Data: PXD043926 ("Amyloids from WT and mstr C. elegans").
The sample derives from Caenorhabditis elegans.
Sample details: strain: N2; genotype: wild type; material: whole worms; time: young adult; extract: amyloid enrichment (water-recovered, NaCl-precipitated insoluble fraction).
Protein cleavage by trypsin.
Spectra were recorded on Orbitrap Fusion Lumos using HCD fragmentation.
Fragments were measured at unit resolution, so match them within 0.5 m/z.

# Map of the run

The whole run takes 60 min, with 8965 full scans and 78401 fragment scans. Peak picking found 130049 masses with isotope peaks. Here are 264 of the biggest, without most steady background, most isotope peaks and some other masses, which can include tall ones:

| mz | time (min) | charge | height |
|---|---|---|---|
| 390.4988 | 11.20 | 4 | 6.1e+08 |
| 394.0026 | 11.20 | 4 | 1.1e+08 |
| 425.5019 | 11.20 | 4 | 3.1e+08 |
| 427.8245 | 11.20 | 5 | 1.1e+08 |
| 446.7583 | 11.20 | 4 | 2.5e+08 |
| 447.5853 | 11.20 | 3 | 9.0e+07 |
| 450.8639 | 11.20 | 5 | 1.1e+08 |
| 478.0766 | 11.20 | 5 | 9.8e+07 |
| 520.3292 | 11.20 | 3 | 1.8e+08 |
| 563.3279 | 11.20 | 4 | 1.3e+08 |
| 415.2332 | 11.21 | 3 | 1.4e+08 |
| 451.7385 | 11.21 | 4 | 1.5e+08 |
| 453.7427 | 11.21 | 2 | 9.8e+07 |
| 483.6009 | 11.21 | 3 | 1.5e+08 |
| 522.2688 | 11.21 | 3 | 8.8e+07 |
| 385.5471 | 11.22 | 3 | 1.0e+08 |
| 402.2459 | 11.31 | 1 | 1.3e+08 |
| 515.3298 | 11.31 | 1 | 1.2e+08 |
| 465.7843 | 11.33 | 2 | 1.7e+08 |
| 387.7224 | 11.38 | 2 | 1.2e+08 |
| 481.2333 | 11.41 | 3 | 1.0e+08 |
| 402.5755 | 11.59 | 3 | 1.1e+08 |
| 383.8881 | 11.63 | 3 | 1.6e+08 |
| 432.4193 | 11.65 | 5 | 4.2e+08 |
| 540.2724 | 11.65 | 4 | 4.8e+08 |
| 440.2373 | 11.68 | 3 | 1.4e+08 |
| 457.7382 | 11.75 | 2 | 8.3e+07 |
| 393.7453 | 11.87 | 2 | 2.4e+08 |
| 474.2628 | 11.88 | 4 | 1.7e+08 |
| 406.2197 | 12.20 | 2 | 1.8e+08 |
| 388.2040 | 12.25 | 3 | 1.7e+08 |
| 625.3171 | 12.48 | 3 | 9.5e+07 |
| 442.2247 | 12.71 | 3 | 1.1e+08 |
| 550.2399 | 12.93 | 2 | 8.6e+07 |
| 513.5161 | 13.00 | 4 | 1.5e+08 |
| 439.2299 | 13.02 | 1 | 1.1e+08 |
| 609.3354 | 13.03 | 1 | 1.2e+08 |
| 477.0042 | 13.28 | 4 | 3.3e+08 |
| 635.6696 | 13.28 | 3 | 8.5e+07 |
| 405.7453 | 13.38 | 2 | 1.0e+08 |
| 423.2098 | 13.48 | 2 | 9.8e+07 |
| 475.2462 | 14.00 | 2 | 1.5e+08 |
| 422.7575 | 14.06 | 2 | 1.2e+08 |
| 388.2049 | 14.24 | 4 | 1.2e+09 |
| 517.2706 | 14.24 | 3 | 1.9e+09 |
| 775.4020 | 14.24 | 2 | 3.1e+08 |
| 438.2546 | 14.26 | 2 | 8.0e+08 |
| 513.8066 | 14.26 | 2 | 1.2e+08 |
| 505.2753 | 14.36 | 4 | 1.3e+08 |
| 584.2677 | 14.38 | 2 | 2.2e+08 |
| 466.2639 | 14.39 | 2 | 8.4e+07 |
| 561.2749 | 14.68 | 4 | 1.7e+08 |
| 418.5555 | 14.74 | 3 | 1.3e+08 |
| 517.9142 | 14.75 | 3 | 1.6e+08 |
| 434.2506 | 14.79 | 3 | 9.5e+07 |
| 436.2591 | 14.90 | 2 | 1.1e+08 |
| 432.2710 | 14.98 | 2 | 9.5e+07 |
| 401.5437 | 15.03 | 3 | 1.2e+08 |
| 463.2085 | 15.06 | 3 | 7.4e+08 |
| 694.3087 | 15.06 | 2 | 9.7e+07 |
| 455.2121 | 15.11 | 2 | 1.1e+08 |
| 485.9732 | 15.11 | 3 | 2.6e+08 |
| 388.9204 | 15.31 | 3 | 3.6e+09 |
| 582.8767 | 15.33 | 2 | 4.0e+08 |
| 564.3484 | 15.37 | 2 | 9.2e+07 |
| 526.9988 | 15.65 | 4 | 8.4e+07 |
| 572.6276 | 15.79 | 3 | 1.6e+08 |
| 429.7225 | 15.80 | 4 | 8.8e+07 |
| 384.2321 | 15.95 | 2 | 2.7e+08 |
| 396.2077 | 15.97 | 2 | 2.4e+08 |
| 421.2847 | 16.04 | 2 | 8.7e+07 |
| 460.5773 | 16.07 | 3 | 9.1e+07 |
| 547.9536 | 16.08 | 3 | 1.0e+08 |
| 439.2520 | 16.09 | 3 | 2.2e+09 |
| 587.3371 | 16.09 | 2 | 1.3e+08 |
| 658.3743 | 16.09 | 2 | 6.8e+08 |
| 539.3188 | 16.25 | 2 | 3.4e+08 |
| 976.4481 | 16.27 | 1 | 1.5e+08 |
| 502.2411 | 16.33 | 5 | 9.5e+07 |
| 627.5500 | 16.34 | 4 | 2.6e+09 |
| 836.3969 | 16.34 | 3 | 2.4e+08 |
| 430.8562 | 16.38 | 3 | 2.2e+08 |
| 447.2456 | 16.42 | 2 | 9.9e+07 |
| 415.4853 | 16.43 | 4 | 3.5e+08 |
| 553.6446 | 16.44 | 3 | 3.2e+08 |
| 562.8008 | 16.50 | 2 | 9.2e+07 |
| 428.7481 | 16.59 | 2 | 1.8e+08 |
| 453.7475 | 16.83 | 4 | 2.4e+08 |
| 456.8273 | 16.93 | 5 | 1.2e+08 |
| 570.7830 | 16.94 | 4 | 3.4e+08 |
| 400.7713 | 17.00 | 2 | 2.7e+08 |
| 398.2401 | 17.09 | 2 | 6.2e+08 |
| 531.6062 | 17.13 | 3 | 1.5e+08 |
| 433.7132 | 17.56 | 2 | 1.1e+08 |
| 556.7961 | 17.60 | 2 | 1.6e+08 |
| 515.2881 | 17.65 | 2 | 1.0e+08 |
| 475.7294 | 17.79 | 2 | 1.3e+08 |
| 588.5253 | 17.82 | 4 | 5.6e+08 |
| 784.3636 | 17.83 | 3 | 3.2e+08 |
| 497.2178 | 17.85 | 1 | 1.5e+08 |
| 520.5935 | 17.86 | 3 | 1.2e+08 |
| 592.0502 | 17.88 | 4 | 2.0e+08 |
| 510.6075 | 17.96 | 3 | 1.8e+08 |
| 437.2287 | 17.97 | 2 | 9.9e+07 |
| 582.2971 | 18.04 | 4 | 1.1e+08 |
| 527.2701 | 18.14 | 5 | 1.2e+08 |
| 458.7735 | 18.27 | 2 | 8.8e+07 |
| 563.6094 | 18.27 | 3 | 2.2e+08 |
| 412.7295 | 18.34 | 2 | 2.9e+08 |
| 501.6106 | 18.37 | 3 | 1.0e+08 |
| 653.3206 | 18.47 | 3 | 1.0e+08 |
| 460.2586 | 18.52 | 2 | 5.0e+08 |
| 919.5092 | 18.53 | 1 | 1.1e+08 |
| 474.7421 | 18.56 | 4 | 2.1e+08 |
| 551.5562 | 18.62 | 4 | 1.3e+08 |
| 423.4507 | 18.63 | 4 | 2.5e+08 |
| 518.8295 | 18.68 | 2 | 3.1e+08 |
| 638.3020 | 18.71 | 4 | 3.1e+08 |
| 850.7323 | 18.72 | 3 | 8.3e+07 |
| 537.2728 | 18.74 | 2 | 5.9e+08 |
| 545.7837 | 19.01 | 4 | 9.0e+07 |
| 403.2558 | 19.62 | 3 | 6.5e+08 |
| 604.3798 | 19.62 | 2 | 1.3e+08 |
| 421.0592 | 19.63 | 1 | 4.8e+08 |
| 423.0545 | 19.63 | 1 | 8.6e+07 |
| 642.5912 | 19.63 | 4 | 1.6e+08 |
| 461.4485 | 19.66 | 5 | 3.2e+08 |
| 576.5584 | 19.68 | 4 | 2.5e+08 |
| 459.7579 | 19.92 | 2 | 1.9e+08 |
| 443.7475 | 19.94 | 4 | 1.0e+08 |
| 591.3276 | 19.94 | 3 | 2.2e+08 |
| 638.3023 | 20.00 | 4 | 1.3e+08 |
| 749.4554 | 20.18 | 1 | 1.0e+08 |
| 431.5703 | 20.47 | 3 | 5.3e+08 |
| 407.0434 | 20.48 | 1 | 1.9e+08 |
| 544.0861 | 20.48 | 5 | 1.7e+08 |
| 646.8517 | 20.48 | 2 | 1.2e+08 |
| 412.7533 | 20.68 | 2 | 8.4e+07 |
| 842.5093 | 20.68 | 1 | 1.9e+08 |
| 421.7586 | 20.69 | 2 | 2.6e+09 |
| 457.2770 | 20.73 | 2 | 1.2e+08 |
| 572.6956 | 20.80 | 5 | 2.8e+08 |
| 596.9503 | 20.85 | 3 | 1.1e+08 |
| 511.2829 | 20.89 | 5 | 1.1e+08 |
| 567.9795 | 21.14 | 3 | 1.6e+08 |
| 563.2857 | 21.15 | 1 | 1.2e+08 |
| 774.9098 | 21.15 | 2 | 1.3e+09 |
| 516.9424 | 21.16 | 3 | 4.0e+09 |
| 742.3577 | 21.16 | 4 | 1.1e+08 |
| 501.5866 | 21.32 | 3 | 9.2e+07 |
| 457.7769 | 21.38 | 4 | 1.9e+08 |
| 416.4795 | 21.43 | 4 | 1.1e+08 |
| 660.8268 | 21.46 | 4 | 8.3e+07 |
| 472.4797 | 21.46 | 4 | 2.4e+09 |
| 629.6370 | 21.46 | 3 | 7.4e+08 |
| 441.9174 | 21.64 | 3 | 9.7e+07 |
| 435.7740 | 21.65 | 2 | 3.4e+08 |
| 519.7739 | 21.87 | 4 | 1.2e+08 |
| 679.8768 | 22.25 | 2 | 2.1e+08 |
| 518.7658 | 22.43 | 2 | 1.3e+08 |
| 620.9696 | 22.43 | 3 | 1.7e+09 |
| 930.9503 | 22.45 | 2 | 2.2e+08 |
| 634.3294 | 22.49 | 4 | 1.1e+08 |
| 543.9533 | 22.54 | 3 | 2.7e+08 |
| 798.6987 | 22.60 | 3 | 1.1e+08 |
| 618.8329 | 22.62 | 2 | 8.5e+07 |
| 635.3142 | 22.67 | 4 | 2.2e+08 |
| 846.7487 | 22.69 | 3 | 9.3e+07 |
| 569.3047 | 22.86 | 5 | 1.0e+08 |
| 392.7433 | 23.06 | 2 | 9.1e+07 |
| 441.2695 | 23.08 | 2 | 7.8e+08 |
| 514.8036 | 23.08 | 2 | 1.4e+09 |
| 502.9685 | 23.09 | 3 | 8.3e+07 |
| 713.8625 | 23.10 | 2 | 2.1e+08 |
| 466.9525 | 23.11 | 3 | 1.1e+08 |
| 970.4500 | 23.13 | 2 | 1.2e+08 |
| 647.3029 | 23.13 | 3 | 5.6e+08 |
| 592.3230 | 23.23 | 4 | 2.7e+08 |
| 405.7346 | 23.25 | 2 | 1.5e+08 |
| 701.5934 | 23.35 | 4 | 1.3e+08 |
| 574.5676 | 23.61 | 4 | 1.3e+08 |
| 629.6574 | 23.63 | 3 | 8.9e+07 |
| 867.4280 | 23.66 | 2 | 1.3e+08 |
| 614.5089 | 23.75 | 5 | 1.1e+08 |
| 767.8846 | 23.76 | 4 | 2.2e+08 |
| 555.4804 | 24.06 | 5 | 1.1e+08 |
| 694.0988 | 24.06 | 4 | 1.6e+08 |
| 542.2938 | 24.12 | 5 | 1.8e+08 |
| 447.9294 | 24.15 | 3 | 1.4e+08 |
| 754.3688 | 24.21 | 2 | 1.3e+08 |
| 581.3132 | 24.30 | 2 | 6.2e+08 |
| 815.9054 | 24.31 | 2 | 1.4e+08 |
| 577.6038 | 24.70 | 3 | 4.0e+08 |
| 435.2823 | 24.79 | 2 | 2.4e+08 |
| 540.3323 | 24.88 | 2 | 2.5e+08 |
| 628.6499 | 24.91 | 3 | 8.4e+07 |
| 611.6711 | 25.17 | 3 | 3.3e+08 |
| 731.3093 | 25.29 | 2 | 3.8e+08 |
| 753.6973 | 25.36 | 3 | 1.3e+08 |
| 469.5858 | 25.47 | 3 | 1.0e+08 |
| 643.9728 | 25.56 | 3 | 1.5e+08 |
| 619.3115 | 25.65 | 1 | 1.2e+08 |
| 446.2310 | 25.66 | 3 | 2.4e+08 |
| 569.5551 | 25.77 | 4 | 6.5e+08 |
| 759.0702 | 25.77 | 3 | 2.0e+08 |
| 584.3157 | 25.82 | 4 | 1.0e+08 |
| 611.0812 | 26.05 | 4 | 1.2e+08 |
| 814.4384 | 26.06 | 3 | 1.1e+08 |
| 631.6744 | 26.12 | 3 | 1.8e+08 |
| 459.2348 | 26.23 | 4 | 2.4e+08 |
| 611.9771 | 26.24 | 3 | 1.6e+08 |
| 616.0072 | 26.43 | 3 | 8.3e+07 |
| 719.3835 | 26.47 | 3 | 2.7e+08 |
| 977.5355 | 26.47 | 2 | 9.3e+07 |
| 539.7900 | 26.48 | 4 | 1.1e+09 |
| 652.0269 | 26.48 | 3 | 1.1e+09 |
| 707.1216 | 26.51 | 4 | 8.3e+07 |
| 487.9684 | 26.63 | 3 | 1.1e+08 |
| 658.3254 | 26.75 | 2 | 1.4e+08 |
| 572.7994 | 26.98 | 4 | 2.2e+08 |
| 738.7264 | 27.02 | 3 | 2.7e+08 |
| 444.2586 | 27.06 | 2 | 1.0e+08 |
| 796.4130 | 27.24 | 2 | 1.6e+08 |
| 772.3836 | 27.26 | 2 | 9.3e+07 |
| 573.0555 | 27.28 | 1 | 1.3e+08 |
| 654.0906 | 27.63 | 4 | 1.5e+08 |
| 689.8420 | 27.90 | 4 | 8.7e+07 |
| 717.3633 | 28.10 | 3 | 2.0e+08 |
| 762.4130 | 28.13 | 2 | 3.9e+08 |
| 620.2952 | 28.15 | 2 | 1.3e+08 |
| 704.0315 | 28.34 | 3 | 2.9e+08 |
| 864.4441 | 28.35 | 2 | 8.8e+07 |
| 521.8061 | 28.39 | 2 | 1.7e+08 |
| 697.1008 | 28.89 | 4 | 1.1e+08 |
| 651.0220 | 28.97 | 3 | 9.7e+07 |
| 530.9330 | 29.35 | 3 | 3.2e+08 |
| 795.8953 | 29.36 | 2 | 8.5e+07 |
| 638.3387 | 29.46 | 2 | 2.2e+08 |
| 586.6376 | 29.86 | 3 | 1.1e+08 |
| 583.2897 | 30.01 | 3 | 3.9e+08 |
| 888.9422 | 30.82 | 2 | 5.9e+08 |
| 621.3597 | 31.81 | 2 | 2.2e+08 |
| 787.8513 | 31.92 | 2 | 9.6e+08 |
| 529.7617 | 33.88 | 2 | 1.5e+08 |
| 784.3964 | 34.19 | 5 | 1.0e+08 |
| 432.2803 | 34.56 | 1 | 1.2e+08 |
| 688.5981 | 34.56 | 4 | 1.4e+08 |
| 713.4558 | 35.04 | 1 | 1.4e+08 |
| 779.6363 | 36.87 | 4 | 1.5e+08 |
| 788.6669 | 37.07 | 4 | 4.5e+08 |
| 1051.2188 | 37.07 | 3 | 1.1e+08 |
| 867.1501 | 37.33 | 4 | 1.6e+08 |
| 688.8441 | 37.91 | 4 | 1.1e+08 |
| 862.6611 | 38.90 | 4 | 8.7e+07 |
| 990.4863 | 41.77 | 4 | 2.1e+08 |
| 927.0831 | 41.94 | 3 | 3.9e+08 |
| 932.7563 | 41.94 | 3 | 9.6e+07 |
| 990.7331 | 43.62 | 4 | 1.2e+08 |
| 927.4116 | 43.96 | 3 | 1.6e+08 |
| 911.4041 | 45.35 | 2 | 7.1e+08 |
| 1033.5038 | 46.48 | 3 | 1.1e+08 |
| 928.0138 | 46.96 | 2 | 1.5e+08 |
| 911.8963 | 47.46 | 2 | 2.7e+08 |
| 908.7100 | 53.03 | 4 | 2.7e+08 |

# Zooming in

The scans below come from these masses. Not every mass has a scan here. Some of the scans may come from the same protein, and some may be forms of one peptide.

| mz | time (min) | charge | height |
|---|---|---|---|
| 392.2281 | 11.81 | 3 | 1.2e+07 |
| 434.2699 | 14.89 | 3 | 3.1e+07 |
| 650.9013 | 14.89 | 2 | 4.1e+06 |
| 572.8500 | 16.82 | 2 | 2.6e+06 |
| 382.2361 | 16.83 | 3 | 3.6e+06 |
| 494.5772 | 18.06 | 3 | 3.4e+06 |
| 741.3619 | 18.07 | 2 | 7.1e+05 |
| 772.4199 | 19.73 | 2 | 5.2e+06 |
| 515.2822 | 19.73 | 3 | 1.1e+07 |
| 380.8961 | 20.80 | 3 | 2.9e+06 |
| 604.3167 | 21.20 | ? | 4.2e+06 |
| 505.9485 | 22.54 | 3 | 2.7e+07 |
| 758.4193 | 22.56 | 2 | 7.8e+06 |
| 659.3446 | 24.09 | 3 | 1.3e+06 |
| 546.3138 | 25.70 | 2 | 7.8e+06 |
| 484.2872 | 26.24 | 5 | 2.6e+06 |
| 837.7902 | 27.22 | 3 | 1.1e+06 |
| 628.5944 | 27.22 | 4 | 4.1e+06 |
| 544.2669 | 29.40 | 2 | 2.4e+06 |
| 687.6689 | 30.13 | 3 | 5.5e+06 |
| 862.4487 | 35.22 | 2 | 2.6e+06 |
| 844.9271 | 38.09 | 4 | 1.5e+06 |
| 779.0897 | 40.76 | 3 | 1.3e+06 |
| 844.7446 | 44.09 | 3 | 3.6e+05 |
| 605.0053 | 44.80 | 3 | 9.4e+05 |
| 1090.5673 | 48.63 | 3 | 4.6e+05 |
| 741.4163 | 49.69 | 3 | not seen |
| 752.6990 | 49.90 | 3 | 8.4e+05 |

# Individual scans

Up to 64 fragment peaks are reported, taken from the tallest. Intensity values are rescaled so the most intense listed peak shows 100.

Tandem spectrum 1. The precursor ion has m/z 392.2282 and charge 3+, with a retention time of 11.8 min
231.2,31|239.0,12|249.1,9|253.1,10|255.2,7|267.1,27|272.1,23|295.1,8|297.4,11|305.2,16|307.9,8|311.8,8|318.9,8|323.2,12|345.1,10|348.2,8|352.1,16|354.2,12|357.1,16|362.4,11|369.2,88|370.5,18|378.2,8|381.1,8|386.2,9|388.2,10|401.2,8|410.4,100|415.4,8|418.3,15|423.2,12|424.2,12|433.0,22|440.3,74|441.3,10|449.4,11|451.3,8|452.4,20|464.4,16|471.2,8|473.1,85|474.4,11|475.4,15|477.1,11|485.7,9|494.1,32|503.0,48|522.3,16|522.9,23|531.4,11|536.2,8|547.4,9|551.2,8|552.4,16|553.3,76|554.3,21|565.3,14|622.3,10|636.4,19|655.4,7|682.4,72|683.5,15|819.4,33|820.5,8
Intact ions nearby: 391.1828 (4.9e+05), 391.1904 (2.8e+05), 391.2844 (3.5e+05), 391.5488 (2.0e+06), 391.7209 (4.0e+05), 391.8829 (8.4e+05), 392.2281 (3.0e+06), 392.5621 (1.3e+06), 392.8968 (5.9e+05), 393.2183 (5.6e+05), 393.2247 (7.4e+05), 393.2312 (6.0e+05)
Marked peaks: 255.2 y2-NH3, 272.1 y2, 311.8 b6++, 369.2 y3, 401.2 y7-H2O++, 410.4 y7++, 423.2 y4-NH3, 440.3 y4, 441.3 y4 isotope, 452.4 b9++, 474.4 y8++, 503.0 y9++, 552.4 y10++, 553.3 y5, 554.3 y5 isotope, 622.3 b6, 682.4 y6, 683.5 y6 isotope, 819.4 y7, 820.5 y7 isotope
Assignment: AVGKHELAPPR 0.99

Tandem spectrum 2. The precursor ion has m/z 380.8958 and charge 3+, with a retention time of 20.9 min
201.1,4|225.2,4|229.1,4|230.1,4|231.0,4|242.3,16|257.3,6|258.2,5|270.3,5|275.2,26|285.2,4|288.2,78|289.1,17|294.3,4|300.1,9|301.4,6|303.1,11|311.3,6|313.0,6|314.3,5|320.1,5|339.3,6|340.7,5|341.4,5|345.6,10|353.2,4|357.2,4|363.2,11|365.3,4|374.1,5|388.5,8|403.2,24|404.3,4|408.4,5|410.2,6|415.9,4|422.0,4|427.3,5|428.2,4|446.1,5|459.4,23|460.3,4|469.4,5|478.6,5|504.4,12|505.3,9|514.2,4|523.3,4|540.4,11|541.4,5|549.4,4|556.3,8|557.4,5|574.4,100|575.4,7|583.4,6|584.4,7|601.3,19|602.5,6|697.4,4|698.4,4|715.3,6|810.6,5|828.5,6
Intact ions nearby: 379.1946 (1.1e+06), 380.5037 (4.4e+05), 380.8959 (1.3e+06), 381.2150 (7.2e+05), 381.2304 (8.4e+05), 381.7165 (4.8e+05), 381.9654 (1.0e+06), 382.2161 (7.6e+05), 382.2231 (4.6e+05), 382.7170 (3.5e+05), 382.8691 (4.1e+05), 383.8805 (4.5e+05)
Marked peaks: 285.2 a3, 288.2 y2, 403.2 y3, 404.3 y3 isotope, 427.3 b8++, 504.4 y4, 540.4 b5, 541.4 b5 isotope, 601.3 y5, 602.5 y5 isotope, 715.3 y6, 828.5 y7
Assignment: ALKINPTDLR 0.98

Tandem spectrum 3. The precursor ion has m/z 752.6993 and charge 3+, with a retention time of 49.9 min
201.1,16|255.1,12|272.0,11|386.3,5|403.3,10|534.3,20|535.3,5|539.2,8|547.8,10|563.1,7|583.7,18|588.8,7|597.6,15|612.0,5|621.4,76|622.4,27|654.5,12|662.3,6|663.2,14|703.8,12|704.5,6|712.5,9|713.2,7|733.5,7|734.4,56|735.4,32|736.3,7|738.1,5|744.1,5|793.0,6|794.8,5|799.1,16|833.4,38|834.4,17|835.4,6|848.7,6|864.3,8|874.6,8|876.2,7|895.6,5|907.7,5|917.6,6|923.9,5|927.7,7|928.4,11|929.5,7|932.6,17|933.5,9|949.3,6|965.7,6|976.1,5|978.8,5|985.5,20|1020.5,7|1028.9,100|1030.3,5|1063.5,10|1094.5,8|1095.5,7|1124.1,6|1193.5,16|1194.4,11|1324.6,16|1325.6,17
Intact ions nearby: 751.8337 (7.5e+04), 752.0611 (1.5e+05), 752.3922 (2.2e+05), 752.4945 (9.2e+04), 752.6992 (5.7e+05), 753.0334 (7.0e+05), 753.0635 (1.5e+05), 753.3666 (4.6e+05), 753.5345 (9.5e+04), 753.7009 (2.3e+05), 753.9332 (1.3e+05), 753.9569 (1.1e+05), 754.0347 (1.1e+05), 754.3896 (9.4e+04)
Marked peaks: 201.1 b2, 255.1 y2-NH3, 272.0 y2, 403.3 y3, 534.3 y4, 535.3 y4 isotope, 539.2 b9-NH3++ or b9-H2O++, 547.8 b9++, 597.6 b10++, 621.4 y5, 622.4 y5 isotope, 663.2 b11++, 703.8 b12-NH3++ or b12-H2O++, 712.5 b12++, 734.4 y6, 735.4 y6 isotope, 799.1 y13++, 833.4 y7, 834.4 y7 isotope, 928.4 y15++, 932.6 y8, 933.5 y8 isotope, 976.1 y16-H2O++, 1028.9 y17++, 1063.5 y9, 1094.5 b9, 1095.5 b9 isotope, 1193.5 b10, 1194.4 b10 isotope, 1324.6 b11, 1325.6 b11 isotope
Assignment: SLSNEEYRDVMVVLSMMPR 0.99

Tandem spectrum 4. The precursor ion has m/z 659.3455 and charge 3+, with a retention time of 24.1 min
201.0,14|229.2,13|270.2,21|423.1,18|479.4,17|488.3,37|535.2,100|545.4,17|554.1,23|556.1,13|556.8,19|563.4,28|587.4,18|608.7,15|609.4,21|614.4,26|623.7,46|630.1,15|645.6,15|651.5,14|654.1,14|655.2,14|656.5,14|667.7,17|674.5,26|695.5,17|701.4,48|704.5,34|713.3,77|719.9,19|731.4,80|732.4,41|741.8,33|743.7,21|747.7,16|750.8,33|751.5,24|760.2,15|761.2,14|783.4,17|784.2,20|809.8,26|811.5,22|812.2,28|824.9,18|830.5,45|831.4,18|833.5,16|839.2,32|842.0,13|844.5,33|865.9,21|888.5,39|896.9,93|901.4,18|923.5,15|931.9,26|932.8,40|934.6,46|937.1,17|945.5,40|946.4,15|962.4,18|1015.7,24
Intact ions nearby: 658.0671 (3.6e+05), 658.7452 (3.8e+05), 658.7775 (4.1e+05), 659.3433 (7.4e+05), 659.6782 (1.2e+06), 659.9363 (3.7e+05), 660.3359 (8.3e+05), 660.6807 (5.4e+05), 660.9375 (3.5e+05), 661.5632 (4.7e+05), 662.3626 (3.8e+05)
Marked peaks: 229.2 y2-NH3, 488.3 y4, 587.4 y5, 695.5 b13++ or y13-H2O++, 701.4 y6, 704.5 y13++, 809.8 b15++, 830.5 y7, 831.4 y7 isotope, 833.5 b7, 839.2 y15++, 865.9 b16++, 896.9 y16++, 901.4 y8 or b17++, 931.9 y17++, 1015.7 y10
Assignment: LADLRYTQGGAENVELAR 0.99

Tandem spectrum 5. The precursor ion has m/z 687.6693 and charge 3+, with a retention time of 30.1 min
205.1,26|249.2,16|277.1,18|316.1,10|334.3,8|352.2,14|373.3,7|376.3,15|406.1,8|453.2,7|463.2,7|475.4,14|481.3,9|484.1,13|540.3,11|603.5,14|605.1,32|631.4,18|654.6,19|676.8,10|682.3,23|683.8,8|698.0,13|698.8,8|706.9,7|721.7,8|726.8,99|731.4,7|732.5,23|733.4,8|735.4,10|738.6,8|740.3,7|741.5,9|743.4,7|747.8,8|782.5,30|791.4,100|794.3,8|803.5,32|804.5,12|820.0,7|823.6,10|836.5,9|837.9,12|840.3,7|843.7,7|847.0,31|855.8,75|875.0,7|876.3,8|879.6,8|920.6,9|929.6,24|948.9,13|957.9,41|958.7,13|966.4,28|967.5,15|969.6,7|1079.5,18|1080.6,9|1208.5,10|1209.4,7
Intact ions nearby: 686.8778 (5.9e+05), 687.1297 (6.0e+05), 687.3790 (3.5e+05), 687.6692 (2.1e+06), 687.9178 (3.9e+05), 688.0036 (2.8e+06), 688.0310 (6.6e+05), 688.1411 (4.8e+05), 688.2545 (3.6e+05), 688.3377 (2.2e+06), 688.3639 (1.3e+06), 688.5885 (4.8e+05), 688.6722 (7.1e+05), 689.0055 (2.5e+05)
Marked peaks: 205.1 b2, 352.2 b3, 376.3 y3, 453.2 a4, 463.2 b4-H2O, 475.4 y4, 481.3 b4, 484.1 y8++, 540.3 y9++, 603.5 y5, 605.1 y10++, 654.6 y11++, 698.0 y12++, 726.8 y13++, 732.5 y6, 733.4 y6 isotope, 791.4 y14++, 794.3 b14++, 803.5 y7, 804.5 y7 isotope, 843.7 b15++, 855.8 y15++, 957.9 y17++, 966.4 y8, 967.5 y8 isotope, 1079.5 y9, 1080.6 y9 isotope, 1208.5 y10, 1209.4 y10 isotope
Assignment: FGFEEGSVELYAEKVSNR 0.99

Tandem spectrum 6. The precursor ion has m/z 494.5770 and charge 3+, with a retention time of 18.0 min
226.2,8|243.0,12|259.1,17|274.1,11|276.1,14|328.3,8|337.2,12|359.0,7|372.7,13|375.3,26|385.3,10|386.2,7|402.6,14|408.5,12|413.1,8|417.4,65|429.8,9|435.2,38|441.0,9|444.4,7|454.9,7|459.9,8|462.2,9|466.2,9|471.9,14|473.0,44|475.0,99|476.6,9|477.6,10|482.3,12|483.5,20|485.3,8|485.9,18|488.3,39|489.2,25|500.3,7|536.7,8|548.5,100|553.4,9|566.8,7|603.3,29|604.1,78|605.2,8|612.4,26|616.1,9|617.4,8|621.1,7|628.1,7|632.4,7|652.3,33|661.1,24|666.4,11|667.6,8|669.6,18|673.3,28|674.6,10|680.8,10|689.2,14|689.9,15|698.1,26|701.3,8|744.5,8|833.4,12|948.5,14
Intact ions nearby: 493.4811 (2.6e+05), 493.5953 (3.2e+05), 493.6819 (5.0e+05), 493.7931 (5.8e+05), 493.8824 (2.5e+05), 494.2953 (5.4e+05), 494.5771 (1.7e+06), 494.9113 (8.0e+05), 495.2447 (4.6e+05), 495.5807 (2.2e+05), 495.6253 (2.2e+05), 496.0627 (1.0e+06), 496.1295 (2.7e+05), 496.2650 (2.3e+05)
Marked peaks: 259.1 b3, 274.1 y2, 337.2 y6++, 375.3 y3, 417.4 y7++, 475.0 y8++, 488.3 y4, 548.5 y9++, 612.4 y10++, 669.6 y11++, 673.3 y6, 698.1 y12++, 833.4 y7, 948.5 y8
Assignment: SGNQFDC(cam)GKLTVR 0.99

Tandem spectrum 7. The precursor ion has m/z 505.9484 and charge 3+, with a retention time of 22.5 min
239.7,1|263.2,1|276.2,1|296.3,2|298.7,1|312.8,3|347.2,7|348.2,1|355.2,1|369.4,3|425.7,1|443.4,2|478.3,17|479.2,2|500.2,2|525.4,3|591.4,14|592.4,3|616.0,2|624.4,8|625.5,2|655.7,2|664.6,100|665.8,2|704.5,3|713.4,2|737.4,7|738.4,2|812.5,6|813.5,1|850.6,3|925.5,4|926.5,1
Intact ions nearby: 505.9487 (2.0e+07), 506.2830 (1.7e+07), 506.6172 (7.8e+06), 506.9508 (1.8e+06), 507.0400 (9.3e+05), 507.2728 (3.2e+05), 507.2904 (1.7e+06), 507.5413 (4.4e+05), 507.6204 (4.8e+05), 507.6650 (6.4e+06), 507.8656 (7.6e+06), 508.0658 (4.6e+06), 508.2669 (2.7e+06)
Marked peaks: 347.2 y3, 478.3 y4, 479.2 y4 isotope, 591.4 y5, 592.4 y5 isotope, 616.0 y11++, 664.6 y12++, 704.5 y6, 713.4 b7, 812.5 b8, 813.5 b8 isotope, 925.5 b9, 926.5 b9 isotope
Assignment: STPARAEVIIMATR 0.99

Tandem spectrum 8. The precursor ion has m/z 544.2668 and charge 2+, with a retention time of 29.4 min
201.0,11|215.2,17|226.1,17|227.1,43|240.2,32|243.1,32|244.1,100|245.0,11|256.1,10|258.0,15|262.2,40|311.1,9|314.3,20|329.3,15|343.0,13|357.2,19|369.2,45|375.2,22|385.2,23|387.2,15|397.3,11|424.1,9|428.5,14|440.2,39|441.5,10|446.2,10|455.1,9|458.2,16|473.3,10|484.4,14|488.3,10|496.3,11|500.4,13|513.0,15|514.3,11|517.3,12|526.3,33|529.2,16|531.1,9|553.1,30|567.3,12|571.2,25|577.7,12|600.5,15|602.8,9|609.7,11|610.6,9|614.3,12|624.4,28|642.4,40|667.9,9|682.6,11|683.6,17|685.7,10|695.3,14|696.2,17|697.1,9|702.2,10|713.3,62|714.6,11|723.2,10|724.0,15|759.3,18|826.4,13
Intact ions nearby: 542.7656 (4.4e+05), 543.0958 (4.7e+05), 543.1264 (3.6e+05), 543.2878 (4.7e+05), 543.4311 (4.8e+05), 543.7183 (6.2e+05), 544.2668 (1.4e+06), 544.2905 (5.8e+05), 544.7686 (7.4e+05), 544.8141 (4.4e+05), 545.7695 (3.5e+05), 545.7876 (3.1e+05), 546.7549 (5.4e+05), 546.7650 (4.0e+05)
Marked peaks: 240.2 b2-H2O, 258.0 b2, 262.2 y2, 369.2 b3-H2O, 375.2 y3, 387.2 b3, 440.2 b4-H2O, 446.2 y4, 458.2 b4, 517.3 y5, 571.2 b5, 624.4 b6-H2O, 642.4 b6, 695.3 b7-H2O, 713.3 b7, 826.4 b8
Assignment: EQEALAALEN 0.99

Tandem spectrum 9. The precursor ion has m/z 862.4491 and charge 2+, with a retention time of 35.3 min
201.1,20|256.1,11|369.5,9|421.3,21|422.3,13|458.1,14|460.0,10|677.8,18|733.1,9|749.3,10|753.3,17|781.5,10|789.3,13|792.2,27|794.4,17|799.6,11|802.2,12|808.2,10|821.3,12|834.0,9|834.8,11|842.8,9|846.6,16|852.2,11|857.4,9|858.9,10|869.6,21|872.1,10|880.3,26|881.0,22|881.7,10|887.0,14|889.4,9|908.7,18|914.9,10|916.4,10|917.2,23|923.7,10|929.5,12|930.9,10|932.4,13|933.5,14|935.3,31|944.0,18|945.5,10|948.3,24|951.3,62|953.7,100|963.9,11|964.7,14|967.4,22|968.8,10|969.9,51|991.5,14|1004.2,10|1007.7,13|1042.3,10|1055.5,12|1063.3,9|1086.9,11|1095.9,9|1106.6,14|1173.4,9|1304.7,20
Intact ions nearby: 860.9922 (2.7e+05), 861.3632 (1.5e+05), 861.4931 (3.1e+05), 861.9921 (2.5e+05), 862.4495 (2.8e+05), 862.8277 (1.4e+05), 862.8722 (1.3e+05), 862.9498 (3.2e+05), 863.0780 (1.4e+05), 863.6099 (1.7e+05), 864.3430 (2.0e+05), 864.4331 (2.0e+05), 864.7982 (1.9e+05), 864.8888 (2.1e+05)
Marked peaks: 201.1 b2, 421.3 y4, 789.3 y8, 917.2 y9, 935.3 b9
Assignment: SLLTGFTSKPAAEPSAF 0.90

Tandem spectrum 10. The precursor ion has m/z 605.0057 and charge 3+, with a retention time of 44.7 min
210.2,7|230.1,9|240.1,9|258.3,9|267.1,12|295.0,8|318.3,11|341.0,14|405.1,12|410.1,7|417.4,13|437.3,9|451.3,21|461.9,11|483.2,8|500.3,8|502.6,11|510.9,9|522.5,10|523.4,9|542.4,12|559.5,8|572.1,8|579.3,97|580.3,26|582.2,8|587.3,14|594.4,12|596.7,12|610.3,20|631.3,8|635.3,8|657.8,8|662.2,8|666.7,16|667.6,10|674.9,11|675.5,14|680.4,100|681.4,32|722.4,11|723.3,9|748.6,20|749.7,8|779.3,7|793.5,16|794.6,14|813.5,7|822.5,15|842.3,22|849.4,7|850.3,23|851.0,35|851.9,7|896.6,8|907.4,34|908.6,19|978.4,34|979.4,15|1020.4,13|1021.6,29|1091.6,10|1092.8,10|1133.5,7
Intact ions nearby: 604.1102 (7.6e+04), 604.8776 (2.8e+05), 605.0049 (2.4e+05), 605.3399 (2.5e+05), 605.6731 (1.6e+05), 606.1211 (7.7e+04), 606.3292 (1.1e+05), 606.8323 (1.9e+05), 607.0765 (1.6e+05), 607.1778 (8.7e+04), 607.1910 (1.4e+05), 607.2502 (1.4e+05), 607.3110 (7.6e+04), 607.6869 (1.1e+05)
Marked peaks: 318.3 b3, 451.3 y3, 510.9 b9++, 579.3 y5, 580.3 y5 isotope, 594.4 b5, 610.3 y11++, 674.9 y12++, 680.4 y6, 681.4 y6 isotope, 722.4 b6, 748.6 y13++, 793.5 y7, 850.3 y15++, 907.4 y8, 978.4 y9, 979.4 y9 isotope, 1020.4 b9, 1091.6 y10, 1133.5 b10
Assignment: LGFFEKIANLTGALYR 0.99

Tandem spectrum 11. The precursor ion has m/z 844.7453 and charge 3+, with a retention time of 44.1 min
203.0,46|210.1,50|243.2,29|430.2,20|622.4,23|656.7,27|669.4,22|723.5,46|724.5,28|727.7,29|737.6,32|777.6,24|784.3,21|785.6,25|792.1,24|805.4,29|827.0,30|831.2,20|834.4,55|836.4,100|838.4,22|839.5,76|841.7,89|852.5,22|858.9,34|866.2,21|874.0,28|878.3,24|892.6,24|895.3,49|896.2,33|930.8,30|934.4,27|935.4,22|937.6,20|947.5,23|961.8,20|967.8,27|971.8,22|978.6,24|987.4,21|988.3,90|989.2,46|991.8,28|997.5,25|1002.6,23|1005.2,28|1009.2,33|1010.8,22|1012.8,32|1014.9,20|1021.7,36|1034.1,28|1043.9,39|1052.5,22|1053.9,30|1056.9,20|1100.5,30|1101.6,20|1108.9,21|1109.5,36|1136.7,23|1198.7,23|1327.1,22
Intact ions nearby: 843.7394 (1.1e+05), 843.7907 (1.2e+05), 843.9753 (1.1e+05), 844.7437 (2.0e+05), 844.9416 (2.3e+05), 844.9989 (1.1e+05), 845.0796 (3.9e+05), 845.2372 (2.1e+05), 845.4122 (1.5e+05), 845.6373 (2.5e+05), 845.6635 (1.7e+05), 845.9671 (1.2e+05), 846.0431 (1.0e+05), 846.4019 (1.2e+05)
Marked peaks: 203.0 b2, 430.2 b4, 622.4 y5, 723.5 y6, 724.5 y6 isotope, 737.6 y12++, 777.6 y20+++, 836.4 y7, 895.3 y15++, 988.3 y17++, 997.5 b18-H2O++, 1052.5 y18++, 1109.5 y19++
Assignment: AMLNQGQSNDFEDFVLTTFKAR 0.99

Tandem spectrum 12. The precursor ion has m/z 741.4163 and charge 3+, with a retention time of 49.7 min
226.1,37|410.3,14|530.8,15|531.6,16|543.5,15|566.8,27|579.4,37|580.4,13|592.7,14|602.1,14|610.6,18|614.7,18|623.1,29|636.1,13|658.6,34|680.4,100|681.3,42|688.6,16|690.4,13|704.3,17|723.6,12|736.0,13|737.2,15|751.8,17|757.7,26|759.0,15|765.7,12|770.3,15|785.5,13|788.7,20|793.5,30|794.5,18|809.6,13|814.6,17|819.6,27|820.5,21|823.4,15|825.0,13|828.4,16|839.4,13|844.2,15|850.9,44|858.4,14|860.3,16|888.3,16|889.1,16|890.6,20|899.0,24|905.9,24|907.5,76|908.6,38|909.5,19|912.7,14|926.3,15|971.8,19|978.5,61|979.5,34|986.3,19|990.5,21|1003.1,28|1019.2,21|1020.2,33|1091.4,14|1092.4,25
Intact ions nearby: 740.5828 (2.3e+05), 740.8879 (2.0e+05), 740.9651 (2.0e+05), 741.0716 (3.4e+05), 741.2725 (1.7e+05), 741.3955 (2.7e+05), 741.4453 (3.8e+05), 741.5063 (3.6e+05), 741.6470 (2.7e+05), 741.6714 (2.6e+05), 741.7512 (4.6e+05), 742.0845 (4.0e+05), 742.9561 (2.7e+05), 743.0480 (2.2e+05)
Against scan 10, this peptide measures about 409.23 Da heavier. Recurring here: scan 10's y5, y6, y7, y8, y9 and y11++.
Marked peaks: 226.1 y3++, 410.3 b4, 566.8 b10++, 579.4 y5, 610.6 y11++, 658.6 b12++, 680.4 y6, 681.3 y6 isotope, 793.5 y7, 794.5 y7 isotope, 850.9 b16++ or y15++, 907.5 y8, 908.6 y8 isotope, 978.5 y9, 979.5 y9 isotope
Assignment: (ac)-AAPKLGFFEKIANLTGALYR 0.99

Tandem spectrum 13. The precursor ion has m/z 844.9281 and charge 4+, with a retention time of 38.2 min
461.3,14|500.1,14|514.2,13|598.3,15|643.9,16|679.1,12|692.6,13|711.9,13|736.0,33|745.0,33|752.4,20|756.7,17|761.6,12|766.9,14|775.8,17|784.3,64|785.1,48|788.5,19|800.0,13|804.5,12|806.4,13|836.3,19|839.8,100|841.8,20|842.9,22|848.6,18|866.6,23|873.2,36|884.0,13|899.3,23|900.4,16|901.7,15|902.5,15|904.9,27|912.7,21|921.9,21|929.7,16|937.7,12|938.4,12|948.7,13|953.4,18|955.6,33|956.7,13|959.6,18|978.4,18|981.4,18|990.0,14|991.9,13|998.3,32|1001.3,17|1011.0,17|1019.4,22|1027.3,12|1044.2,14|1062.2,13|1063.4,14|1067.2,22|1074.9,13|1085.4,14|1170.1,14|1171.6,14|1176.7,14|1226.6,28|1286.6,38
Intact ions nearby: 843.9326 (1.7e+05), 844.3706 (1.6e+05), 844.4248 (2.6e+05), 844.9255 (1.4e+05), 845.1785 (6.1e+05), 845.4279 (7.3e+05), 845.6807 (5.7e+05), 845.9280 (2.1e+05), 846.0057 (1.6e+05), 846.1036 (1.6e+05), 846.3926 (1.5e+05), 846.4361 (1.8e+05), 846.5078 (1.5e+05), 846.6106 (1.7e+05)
Marked peaks: 461.3 y4, 736.0 y12++, 788.5 y7, 848.6 y14++, 899.3 b8, 900.4 b8 isotope, 904.9 y15++, 955.6 y16++, 998.3 b9, 1019.4 y17++, 1226.6 b11 or b21++
Assignment: EKLNADVEVIDLQTIQPWDEDHVVESVQK 0.99

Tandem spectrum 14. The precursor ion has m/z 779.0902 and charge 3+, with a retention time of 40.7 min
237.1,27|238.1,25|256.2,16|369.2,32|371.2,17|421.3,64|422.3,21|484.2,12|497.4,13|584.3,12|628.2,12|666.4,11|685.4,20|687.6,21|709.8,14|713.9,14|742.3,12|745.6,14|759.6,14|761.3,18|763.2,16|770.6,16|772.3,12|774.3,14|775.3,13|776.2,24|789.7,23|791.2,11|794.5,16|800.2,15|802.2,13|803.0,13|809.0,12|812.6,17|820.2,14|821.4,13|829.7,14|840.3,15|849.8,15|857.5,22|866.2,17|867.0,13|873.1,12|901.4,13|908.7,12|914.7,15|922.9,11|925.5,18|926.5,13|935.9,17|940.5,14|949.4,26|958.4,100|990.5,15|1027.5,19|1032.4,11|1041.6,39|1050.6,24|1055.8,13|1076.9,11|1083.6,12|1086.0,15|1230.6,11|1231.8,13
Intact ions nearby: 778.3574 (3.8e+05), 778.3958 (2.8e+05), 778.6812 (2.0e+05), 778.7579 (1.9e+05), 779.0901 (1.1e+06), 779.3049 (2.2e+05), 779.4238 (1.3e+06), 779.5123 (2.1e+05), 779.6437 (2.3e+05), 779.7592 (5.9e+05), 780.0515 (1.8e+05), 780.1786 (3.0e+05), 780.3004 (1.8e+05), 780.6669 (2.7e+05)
Marked peaks: 237.1 y2, 371.2 b4, 421.3 y4, 422.3 y4 isotope, 484.2 b5, 666.4 b13++, 774.3 b15++, 794.5 b8-H2O, 812.6 b8, 908.7 b9-NH3, 925.5 b9, 958.4 b19++, 1083.6 b11, 1086.0 b22++, 1230.6 b12
Assignment: AIGEIKSLLTGFTSKPAAEPSAF 0.99

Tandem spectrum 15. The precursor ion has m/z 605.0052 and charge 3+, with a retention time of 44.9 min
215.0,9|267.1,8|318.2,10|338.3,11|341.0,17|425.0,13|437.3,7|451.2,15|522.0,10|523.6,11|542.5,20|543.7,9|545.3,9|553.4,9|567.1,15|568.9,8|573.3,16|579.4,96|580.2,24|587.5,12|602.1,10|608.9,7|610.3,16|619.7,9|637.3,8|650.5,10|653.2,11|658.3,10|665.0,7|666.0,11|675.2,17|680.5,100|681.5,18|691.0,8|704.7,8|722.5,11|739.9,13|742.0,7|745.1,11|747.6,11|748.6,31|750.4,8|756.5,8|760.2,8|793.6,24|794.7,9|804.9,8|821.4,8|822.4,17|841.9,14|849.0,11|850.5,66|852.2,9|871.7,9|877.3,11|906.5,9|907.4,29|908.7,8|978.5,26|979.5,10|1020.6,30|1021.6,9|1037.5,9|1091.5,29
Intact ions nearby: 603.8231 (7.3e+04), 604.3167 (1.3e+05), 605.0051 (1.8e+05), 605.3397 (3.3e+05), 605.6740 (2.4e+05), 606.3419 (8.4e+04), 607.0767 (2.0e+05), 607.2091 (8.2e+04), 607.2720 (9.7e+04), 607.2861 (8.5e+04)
The same precursor as scan 10 and at about the same time. The peaks in common include scan 10's y7, y8, y9, y10, y11++, y12++, y13++ and y15++.
Marked peaks: 318.2 b3, 338.3 y2, 437.3 a4, 451.2 y3, 579.4 y5, 580.2 y5 isotope, 608.9 b11-H2O++, 610.3 y11++, 675.2 y12++, 680.5 y6, 681.5 y6 isotope, 722.5 b6, 748.6 y13++, 793.6 y7, 794.7 y7 isotope, 822.4 y14++, 850.5 y15++, 906.5 b8, 907.4 y8, 978.5 y9, 979.5 y9 isotope, 1020.6 b9, 1021.6 b9 isotope, 1091.5 y10
Assignment: LGFFEKIANLTGALYR 0.99

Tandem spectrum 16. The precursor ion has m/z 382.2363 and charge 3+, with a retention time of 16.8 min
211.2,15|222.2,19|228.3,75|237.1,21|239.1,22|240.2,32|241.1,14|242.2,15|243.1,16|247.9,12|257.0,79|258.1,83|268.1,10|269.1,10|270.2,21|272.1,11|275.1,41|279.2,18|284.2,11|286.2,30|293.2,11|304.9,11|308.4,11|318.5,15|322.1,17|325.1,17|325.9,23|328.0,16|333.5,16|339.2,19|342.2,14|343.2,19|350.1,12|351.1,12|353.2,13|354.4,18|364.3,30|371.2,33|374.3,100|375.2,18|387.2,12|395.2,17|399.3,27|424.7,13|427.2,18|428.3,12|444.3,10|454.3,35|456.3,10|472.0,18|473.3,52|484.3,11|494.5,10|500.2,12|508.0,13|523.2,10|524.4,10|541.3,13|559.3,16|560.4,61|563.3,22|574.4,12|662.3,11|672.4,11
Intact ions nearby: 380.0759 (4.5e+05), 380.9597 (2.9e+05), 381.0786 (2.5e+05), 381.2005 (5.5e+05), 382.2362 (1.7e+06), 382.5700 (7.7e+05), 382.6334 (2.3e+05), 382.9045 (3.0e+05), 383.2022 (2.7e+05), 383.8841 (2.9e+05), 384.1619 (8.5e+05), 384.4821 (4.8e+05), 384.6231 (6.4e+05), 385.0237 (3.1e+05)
Marked peaks: 242.2 b2, 275.1 y2, 293.2 b5++, 343.2 a3, 371.2 b3, 374.3 y3, 375.2 y3 isotope, 473.3 y4, 484.3 b4, 560.4 y5, 672.4 b6
Assignment: IKELTSVVQK 0.99

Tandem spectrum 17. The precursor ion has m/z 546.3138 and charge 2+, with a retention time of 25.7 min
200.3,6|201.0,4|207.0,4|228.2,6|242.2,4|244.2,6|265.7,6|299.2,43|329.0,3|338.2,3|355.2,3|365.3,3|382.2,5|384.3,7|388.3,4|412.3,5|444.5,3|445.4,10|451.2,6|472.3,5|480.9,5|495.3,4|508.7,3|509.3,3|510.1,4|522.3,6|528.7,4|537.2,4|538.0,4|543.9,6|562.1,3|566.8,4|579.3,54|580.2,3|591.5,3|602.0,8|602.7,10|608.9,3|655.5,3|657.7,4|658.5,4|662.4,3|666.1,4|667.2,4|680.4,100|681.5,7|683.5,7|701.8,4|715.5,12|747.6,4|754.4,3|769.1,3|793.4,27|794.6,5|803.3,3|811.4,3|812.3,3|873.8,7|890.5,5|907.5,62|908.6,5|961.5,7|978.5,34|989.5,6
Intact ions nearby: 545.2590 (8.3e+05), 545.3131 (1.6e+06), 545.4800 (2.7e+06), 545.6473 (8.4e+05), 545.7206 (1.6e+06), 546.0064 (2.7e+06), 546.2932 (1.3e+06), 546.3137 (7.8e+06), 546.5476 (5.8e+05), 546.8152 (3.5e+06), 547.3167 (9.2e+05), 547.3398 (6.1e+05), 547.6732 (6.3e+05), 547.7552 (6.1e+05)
Against scan 15, the neutral mass is about 721.38 Da lighter. Shared peaks include that scan's y2, y3, y5, y6, y7, y8 and y9. Moved by the same mass: that scan's b9 to 299.2 (b3 here).
Marked peaks: 299.2 b3, 338.2 y2, 384.3 a4, 412.3 b4, 445.4 y8-H2O++, 451.2 y3, 495.3 b5-H2O, 522.3 y4, 579.3 y5, 580.2 y5 isotope, 662.4 y6-H2O, 680.4 y6, 681.5 y6 isotope, 754.4 b8, 793.4 y7, 907.5 y8, 908.6 y8 isotope, 961.5 y9-NH3, 978.5 y9
Assignment: IANLTGALYR 0.99

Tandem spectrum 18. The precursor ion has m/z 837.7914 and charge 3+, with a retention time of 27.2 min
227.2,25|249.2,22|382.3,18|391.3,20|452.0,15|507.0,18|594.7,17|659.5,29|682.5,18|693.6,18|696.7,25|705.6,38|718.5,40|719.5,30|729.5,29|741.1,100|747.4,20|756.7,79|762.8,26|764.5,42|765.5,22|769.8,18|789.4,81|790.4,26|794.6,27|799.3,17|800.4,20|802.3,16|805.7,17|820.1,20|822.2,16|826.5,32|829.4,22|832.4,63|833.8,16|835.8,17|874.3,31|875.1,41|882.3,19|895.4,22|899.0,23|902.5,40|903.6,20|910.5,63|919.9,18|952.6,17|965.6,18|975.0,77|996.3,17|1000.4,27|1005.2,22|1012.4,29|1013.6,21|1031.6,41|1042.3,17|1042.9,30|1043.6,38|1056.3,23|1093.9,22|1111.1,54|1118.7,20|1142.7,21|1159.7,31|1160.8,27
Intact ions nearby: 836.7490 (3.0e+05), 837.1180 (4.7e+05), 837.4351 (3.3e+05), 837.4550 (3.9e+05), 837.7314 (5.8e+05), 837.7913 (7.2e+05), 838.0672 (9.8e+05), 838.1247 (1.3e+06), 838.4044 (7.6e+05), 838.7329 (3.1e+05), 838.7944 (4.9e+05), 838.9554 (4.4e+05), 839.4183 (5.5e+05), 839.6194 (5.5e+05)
Marked peaks: 227.2 b2, 452.0 y8++, 682.5 y13++, 705.6 b14++, 718.5 y6, 741.1 b15++, 764.5 b7, 765.5 b7 isotope, 789.4 y7, 790.4 y7 isotope, 800.4 y23+++, 805.7 b16++, 874.3 y17++, 902.5 y8, 903.6 y8 isotope, 910.5 y18++, 965.6 y19-H2O++, 975.0 y19++, 1031.6 y9, 1042.9 y20++, 1093.9 y21++, 1142.7 y11-NH3, 1159.7 y11, 1160.8 y11 isotope
Assignment: LIVTHEAPISSGFGAEIASTVQKR 0.99

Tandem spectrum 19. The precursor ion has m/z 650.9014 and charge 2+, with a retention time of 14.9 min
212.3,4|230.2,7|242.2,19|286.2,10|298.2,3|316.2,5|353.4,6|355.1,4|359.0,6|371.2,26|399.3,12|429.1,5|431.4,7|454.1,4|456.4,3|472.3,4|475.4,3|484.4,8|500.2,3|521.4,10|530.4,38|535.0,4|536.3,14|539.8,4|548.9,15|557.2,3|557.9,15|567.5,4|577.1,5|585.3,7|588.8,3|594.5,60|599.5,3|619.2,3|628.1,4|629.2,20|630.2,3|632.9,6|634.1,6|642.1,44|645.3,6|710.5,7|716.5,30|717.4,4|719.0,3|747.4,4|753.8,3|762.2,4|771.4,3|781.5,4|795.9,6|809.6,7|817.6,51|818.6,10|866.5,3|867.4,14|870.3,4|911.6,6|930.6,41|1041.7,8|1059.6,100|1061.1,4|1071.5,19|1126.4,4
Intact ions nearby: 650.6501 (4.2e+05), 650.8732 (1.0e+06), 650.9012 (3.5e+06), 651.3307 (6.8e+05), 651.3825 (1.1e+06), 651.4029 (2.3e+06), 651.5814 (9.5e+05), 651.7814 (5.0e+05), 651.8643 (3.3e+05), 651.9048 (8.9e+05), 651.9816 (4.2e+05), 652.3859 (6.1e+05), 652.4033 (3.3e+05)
Against scan 16, this peptide measures about 156.10 Da heavier. The peaks in common include scan 16's b2, b3 and b4. Moved by the same mass: scan 16's y2 to 431.4 (y3 here), y3 to 530.4 (y4 here), y5 to 716.5 (y6 here).
Marked peaks: 242.2 b2, 286.2 y2-NH3, 371.2 b3, 431.4 y3, 456.4 a4, 484.4 b4, 521.4 y9-H2O++, 530.4 y4, 585.3 b5, 594.5 y10++, 642.1 prec-H2O++, 716.5 y6, 717.4 y6 isotope, 771.4 b7, 817.6 y7, 818.6 y7 isotope, 930.6 y8, 1059.6 y9
Assignment: IKELTSVVQKR 0.99

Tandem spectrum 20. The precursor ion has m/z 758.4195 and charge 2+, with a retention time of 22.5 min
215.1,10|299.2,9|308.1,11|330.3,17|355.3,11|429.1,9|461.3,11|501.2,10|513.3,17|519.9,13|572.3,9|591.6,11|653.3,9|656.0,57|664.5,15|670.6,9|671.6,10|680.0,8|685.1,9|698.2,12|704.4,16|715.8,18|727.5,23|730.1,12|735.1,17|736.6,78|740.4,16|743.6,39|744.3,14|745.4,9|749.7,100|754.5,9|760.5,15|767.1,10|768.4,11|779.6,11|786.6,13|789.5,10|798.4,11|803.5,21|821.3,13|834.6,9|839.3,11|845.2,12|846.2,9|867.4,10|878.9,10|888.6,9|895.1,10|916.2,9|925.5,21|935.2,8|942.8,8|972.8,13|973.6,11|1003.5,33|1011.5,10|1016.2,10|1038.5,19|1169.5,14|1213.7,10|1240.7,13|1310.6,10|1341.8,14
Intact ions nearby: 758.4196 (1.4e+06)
The same neutral mass as scan 7, at another charge and at about the same time. The peaks in common include that scan's b9, y6 and y12++.
Marked peaks: 513.3 b5, 664.5 y12++, 704.4 y6, 749.7 prec-H2O++, 803.5 y7, 925.5 b9, 1003.5 y9, 1038.5 b10, 1169.5 b11, 1213.7 y11-NH3, 1240.7 b12, 1341.8 b13
Assignment: STPARAEVIIMATR 0.99

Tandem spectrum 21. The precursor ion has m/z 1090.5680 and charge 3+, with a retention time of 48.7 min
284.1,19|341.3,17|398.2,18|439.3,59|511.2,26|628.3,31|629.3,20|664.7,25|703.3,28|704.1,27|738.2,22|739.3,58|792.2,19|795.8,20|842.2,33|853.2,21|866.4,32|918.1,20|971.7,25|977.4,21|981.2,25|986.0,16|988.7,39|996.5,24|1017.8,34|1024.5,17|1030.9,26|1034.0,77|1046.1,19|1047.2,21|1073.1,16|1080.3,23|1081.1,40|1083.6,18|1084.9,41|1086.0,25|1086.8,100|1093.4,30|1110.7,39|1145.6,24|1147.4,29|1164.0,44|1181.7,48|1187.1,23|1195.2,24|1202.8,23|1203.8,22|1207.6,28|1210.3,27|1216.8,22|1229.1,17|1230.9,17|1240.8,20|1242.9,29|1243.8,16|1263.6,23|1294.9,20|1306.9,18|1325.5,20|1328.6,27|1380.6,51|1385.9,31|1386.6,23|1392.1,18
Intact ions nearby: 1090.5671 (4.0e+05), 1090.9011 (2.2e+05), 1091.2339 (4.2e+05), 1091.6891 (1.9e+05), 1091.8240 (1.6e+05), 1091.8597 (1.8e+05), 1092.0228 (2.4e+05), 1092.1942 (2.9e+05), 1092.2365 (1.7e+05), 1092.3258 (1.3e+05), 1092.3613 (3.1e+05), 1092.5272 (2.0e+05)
Marked peaks: 284.1 b3, 341.3 b4, 398.2 b5, 511.2 b6, 664.7 b13++, 738.2 b14++, 842.2 y15++, 866.4 y8, 977.4 y26+++, 988.7 b18++, 996.5 y27+++, 1034.0 y28+++, 1084.9 prec-H2O+++, 1110.7 y10, 1145.6 b21++, 1181.7 y11, 1202.8 b22++, 1242.9 y22++, 1294.9 y12, 1306.9 y23++, 1380.6 y24++
Assignment: AVIGGIFKAELNNFLMKELAEDGYSGVEVR 0.99

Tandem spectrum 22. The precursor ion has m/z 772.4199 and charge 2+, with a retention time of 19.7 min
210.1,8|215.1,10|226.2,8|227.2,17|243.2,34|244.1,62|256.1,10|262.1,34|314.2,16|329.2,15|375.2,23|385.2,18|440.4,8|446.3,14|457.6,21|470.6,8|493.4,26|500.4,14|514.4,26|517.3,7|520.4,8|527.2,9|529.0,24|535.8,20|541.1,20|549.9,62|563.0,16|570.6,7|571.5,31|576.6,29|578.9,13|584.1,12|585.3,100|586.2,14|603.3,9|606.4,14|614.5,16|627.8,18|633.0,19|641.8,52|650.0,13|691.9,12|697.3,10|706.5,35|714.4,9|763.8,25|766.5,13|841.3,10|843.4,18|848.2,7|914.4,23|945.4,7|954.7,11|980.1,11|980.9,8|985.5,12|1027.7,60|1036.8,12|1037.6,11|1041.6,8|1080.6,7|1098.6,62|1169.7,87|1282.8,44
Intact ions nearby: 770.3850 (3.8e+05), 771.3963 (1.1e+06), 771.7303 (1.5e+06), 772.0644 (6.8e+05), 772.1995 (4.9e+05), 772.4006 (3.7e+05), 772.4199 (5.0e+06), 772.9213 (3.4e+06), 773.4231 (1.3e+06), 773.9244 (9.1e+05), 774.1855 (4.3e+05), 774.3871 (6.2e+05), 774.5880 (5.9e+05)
Compared with scan 8, this peptide measures about 456.31 Da heavier. Recurring here: that scan's y2, y3, y4 and y5. Shifted by that mass: that scan's b2 to 714.4 (b6 here), b3 to 843.4 (b7 here), b4 to 914.4 (b8 here), b5 to 1027.7 (b9 here), b6 to 1098.6 (b10 here).
Marked peaks: 262.1 y2, 329.2 b3, 375.2 y3, 440.4 b4-NH3, 446.3 y4, 514.4 b9++, 517.3 y5, 549.9 b10++, 585.3 b11++, 641.8 b12++, 697.3 b6-NH3, 706.5 b13++, 714.4 b6, 763.8 prec-H2O++, 843.4 b7, 914.4 b8, 1027.7 b9, 1080.6 b10-H2O, 1098.6 b10, 1169.7 b11, 1282.8 b12
Assignment: KTVKEQEALAALEN 0.99

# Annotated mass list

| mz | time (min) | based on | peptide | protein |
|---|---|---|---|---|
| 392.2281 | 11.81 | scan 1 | AVGKHELAPPR | asg-2 (or a close relative) |
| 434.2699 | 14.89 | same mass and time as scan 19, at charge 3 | IKELTSVVQKR | rps-3 |
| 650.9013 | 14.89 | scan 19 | IKELTSVVQKR | rps-3 |
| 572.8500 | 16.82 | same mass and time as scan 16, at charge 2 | IKELTSVVQK | rps-3 |
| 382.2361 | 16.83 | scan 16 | IKELTSVVQK | rps-3 |
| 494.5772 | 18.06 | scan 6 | SGNQFDC(cam)GKLTVR | bckd-1b |
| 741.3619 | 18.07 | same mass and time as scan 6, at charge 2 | SGNQFDC(cam)GKLTVR | bckd-1b |
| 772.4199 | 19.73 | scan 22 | KTVKEQEALAALEN | asg-2 |
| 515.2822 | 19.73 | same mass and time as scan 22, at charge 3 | KTVKEQEALAALEN | asg-2 |
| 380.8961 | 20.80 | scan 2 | ALKINPTDLR | emc-2 |
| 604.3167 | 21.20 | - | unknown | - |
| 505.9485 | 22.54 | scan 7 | STPARAEVIIMATR | rps-3 |
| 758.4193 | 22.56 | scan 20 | STPARAEVIIMATR | rps-3 |
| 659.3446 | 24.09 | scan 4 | LADLRYTQGGAENVELAR | emc-2 |
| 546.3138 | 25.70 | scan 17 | IANLTGALYR | asg-2 |
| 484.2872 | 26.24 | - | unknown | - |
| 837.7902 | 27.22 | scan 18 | LIVTHEAPISSGFGAEIASTVQKR | bckd-1b |
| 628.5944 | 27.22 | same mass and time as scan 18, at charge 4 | LIVTHEAPISSGFGAEIASTVQKR | bckd-1b |
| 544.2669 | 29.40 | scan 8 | EQEALAALEN | asg-2 |
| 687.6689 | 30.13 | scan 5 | FGFEEGSVELYAEKVSNR | rps-3 |
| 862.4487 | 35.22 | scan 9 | SLLTGFTSKPAAEPSAF | sdhb-1 |
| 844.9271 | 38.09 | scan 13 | EKLNADVEVIDLQTIQPWDEDHVVESVQK | bckd-1b |
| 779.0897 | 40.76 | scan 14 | AIGEIKSLLTGFTSKPAAEPSAF | sdhb-1 |
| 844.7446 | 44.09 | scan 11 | AMLNQGQSNDFEDFVLTTFKAR | EGF-like domain-containing protein (Q21884) |
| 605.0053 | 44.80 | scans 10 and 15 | LGFFEKIANLTGALYR | asg-2 |
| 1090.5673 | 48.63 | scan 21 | AVIGGIFKAELNNFLMKELAEDGYSGVEVR | rps-3 |
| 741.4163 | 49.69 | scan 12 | (ac)-AAPKLGFFEKIANLTGALYR | asg-2 |
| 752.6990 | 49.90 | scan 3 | SLSNEEYRDVMVVLSMMPR | dnj-29 |

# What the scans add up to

- Scans 1, 8, 10, 12, 15, 17 and 22: 6 peptides of Probable ATP synthase subunit g 2, mitochondrial (asg-2, Q18803). These scans cover residues 2-21, 36-46 and 118-131 of its 131 residues. 1 of the peptides could also come from a close relative.
- Scans 2 and 4: 2 peptides of ER membrane protein complex subunit 2 (emc-2, O76630). These scans cover residues 194-211 and 217-226 of its 294 residues.
- Scans 5, 7, 16, 19, 20 and 21: 5 peptides of Small ribosomal subunit protein uS3 (rps-3, P48152). These scans cover residues 13-56 and 68-96 of its 247 residues.
- Scans 6, 13 and 18: 3 peptides of 2-oxoisovalerate dehydrogenase subunit beta, mitochondrial (bckd-1b, Q93619). These scans cover residues 145-157, 267-295 and 299-322 of its 366 residues.
- Scans 9 and 14: 2 peptides of Succinate dehydrogenase [ubiquinone] iron-sulfur subunit, mitochondrial (sdhb-1, Q09545). These scans cover residues 276-298 of its 298 residues.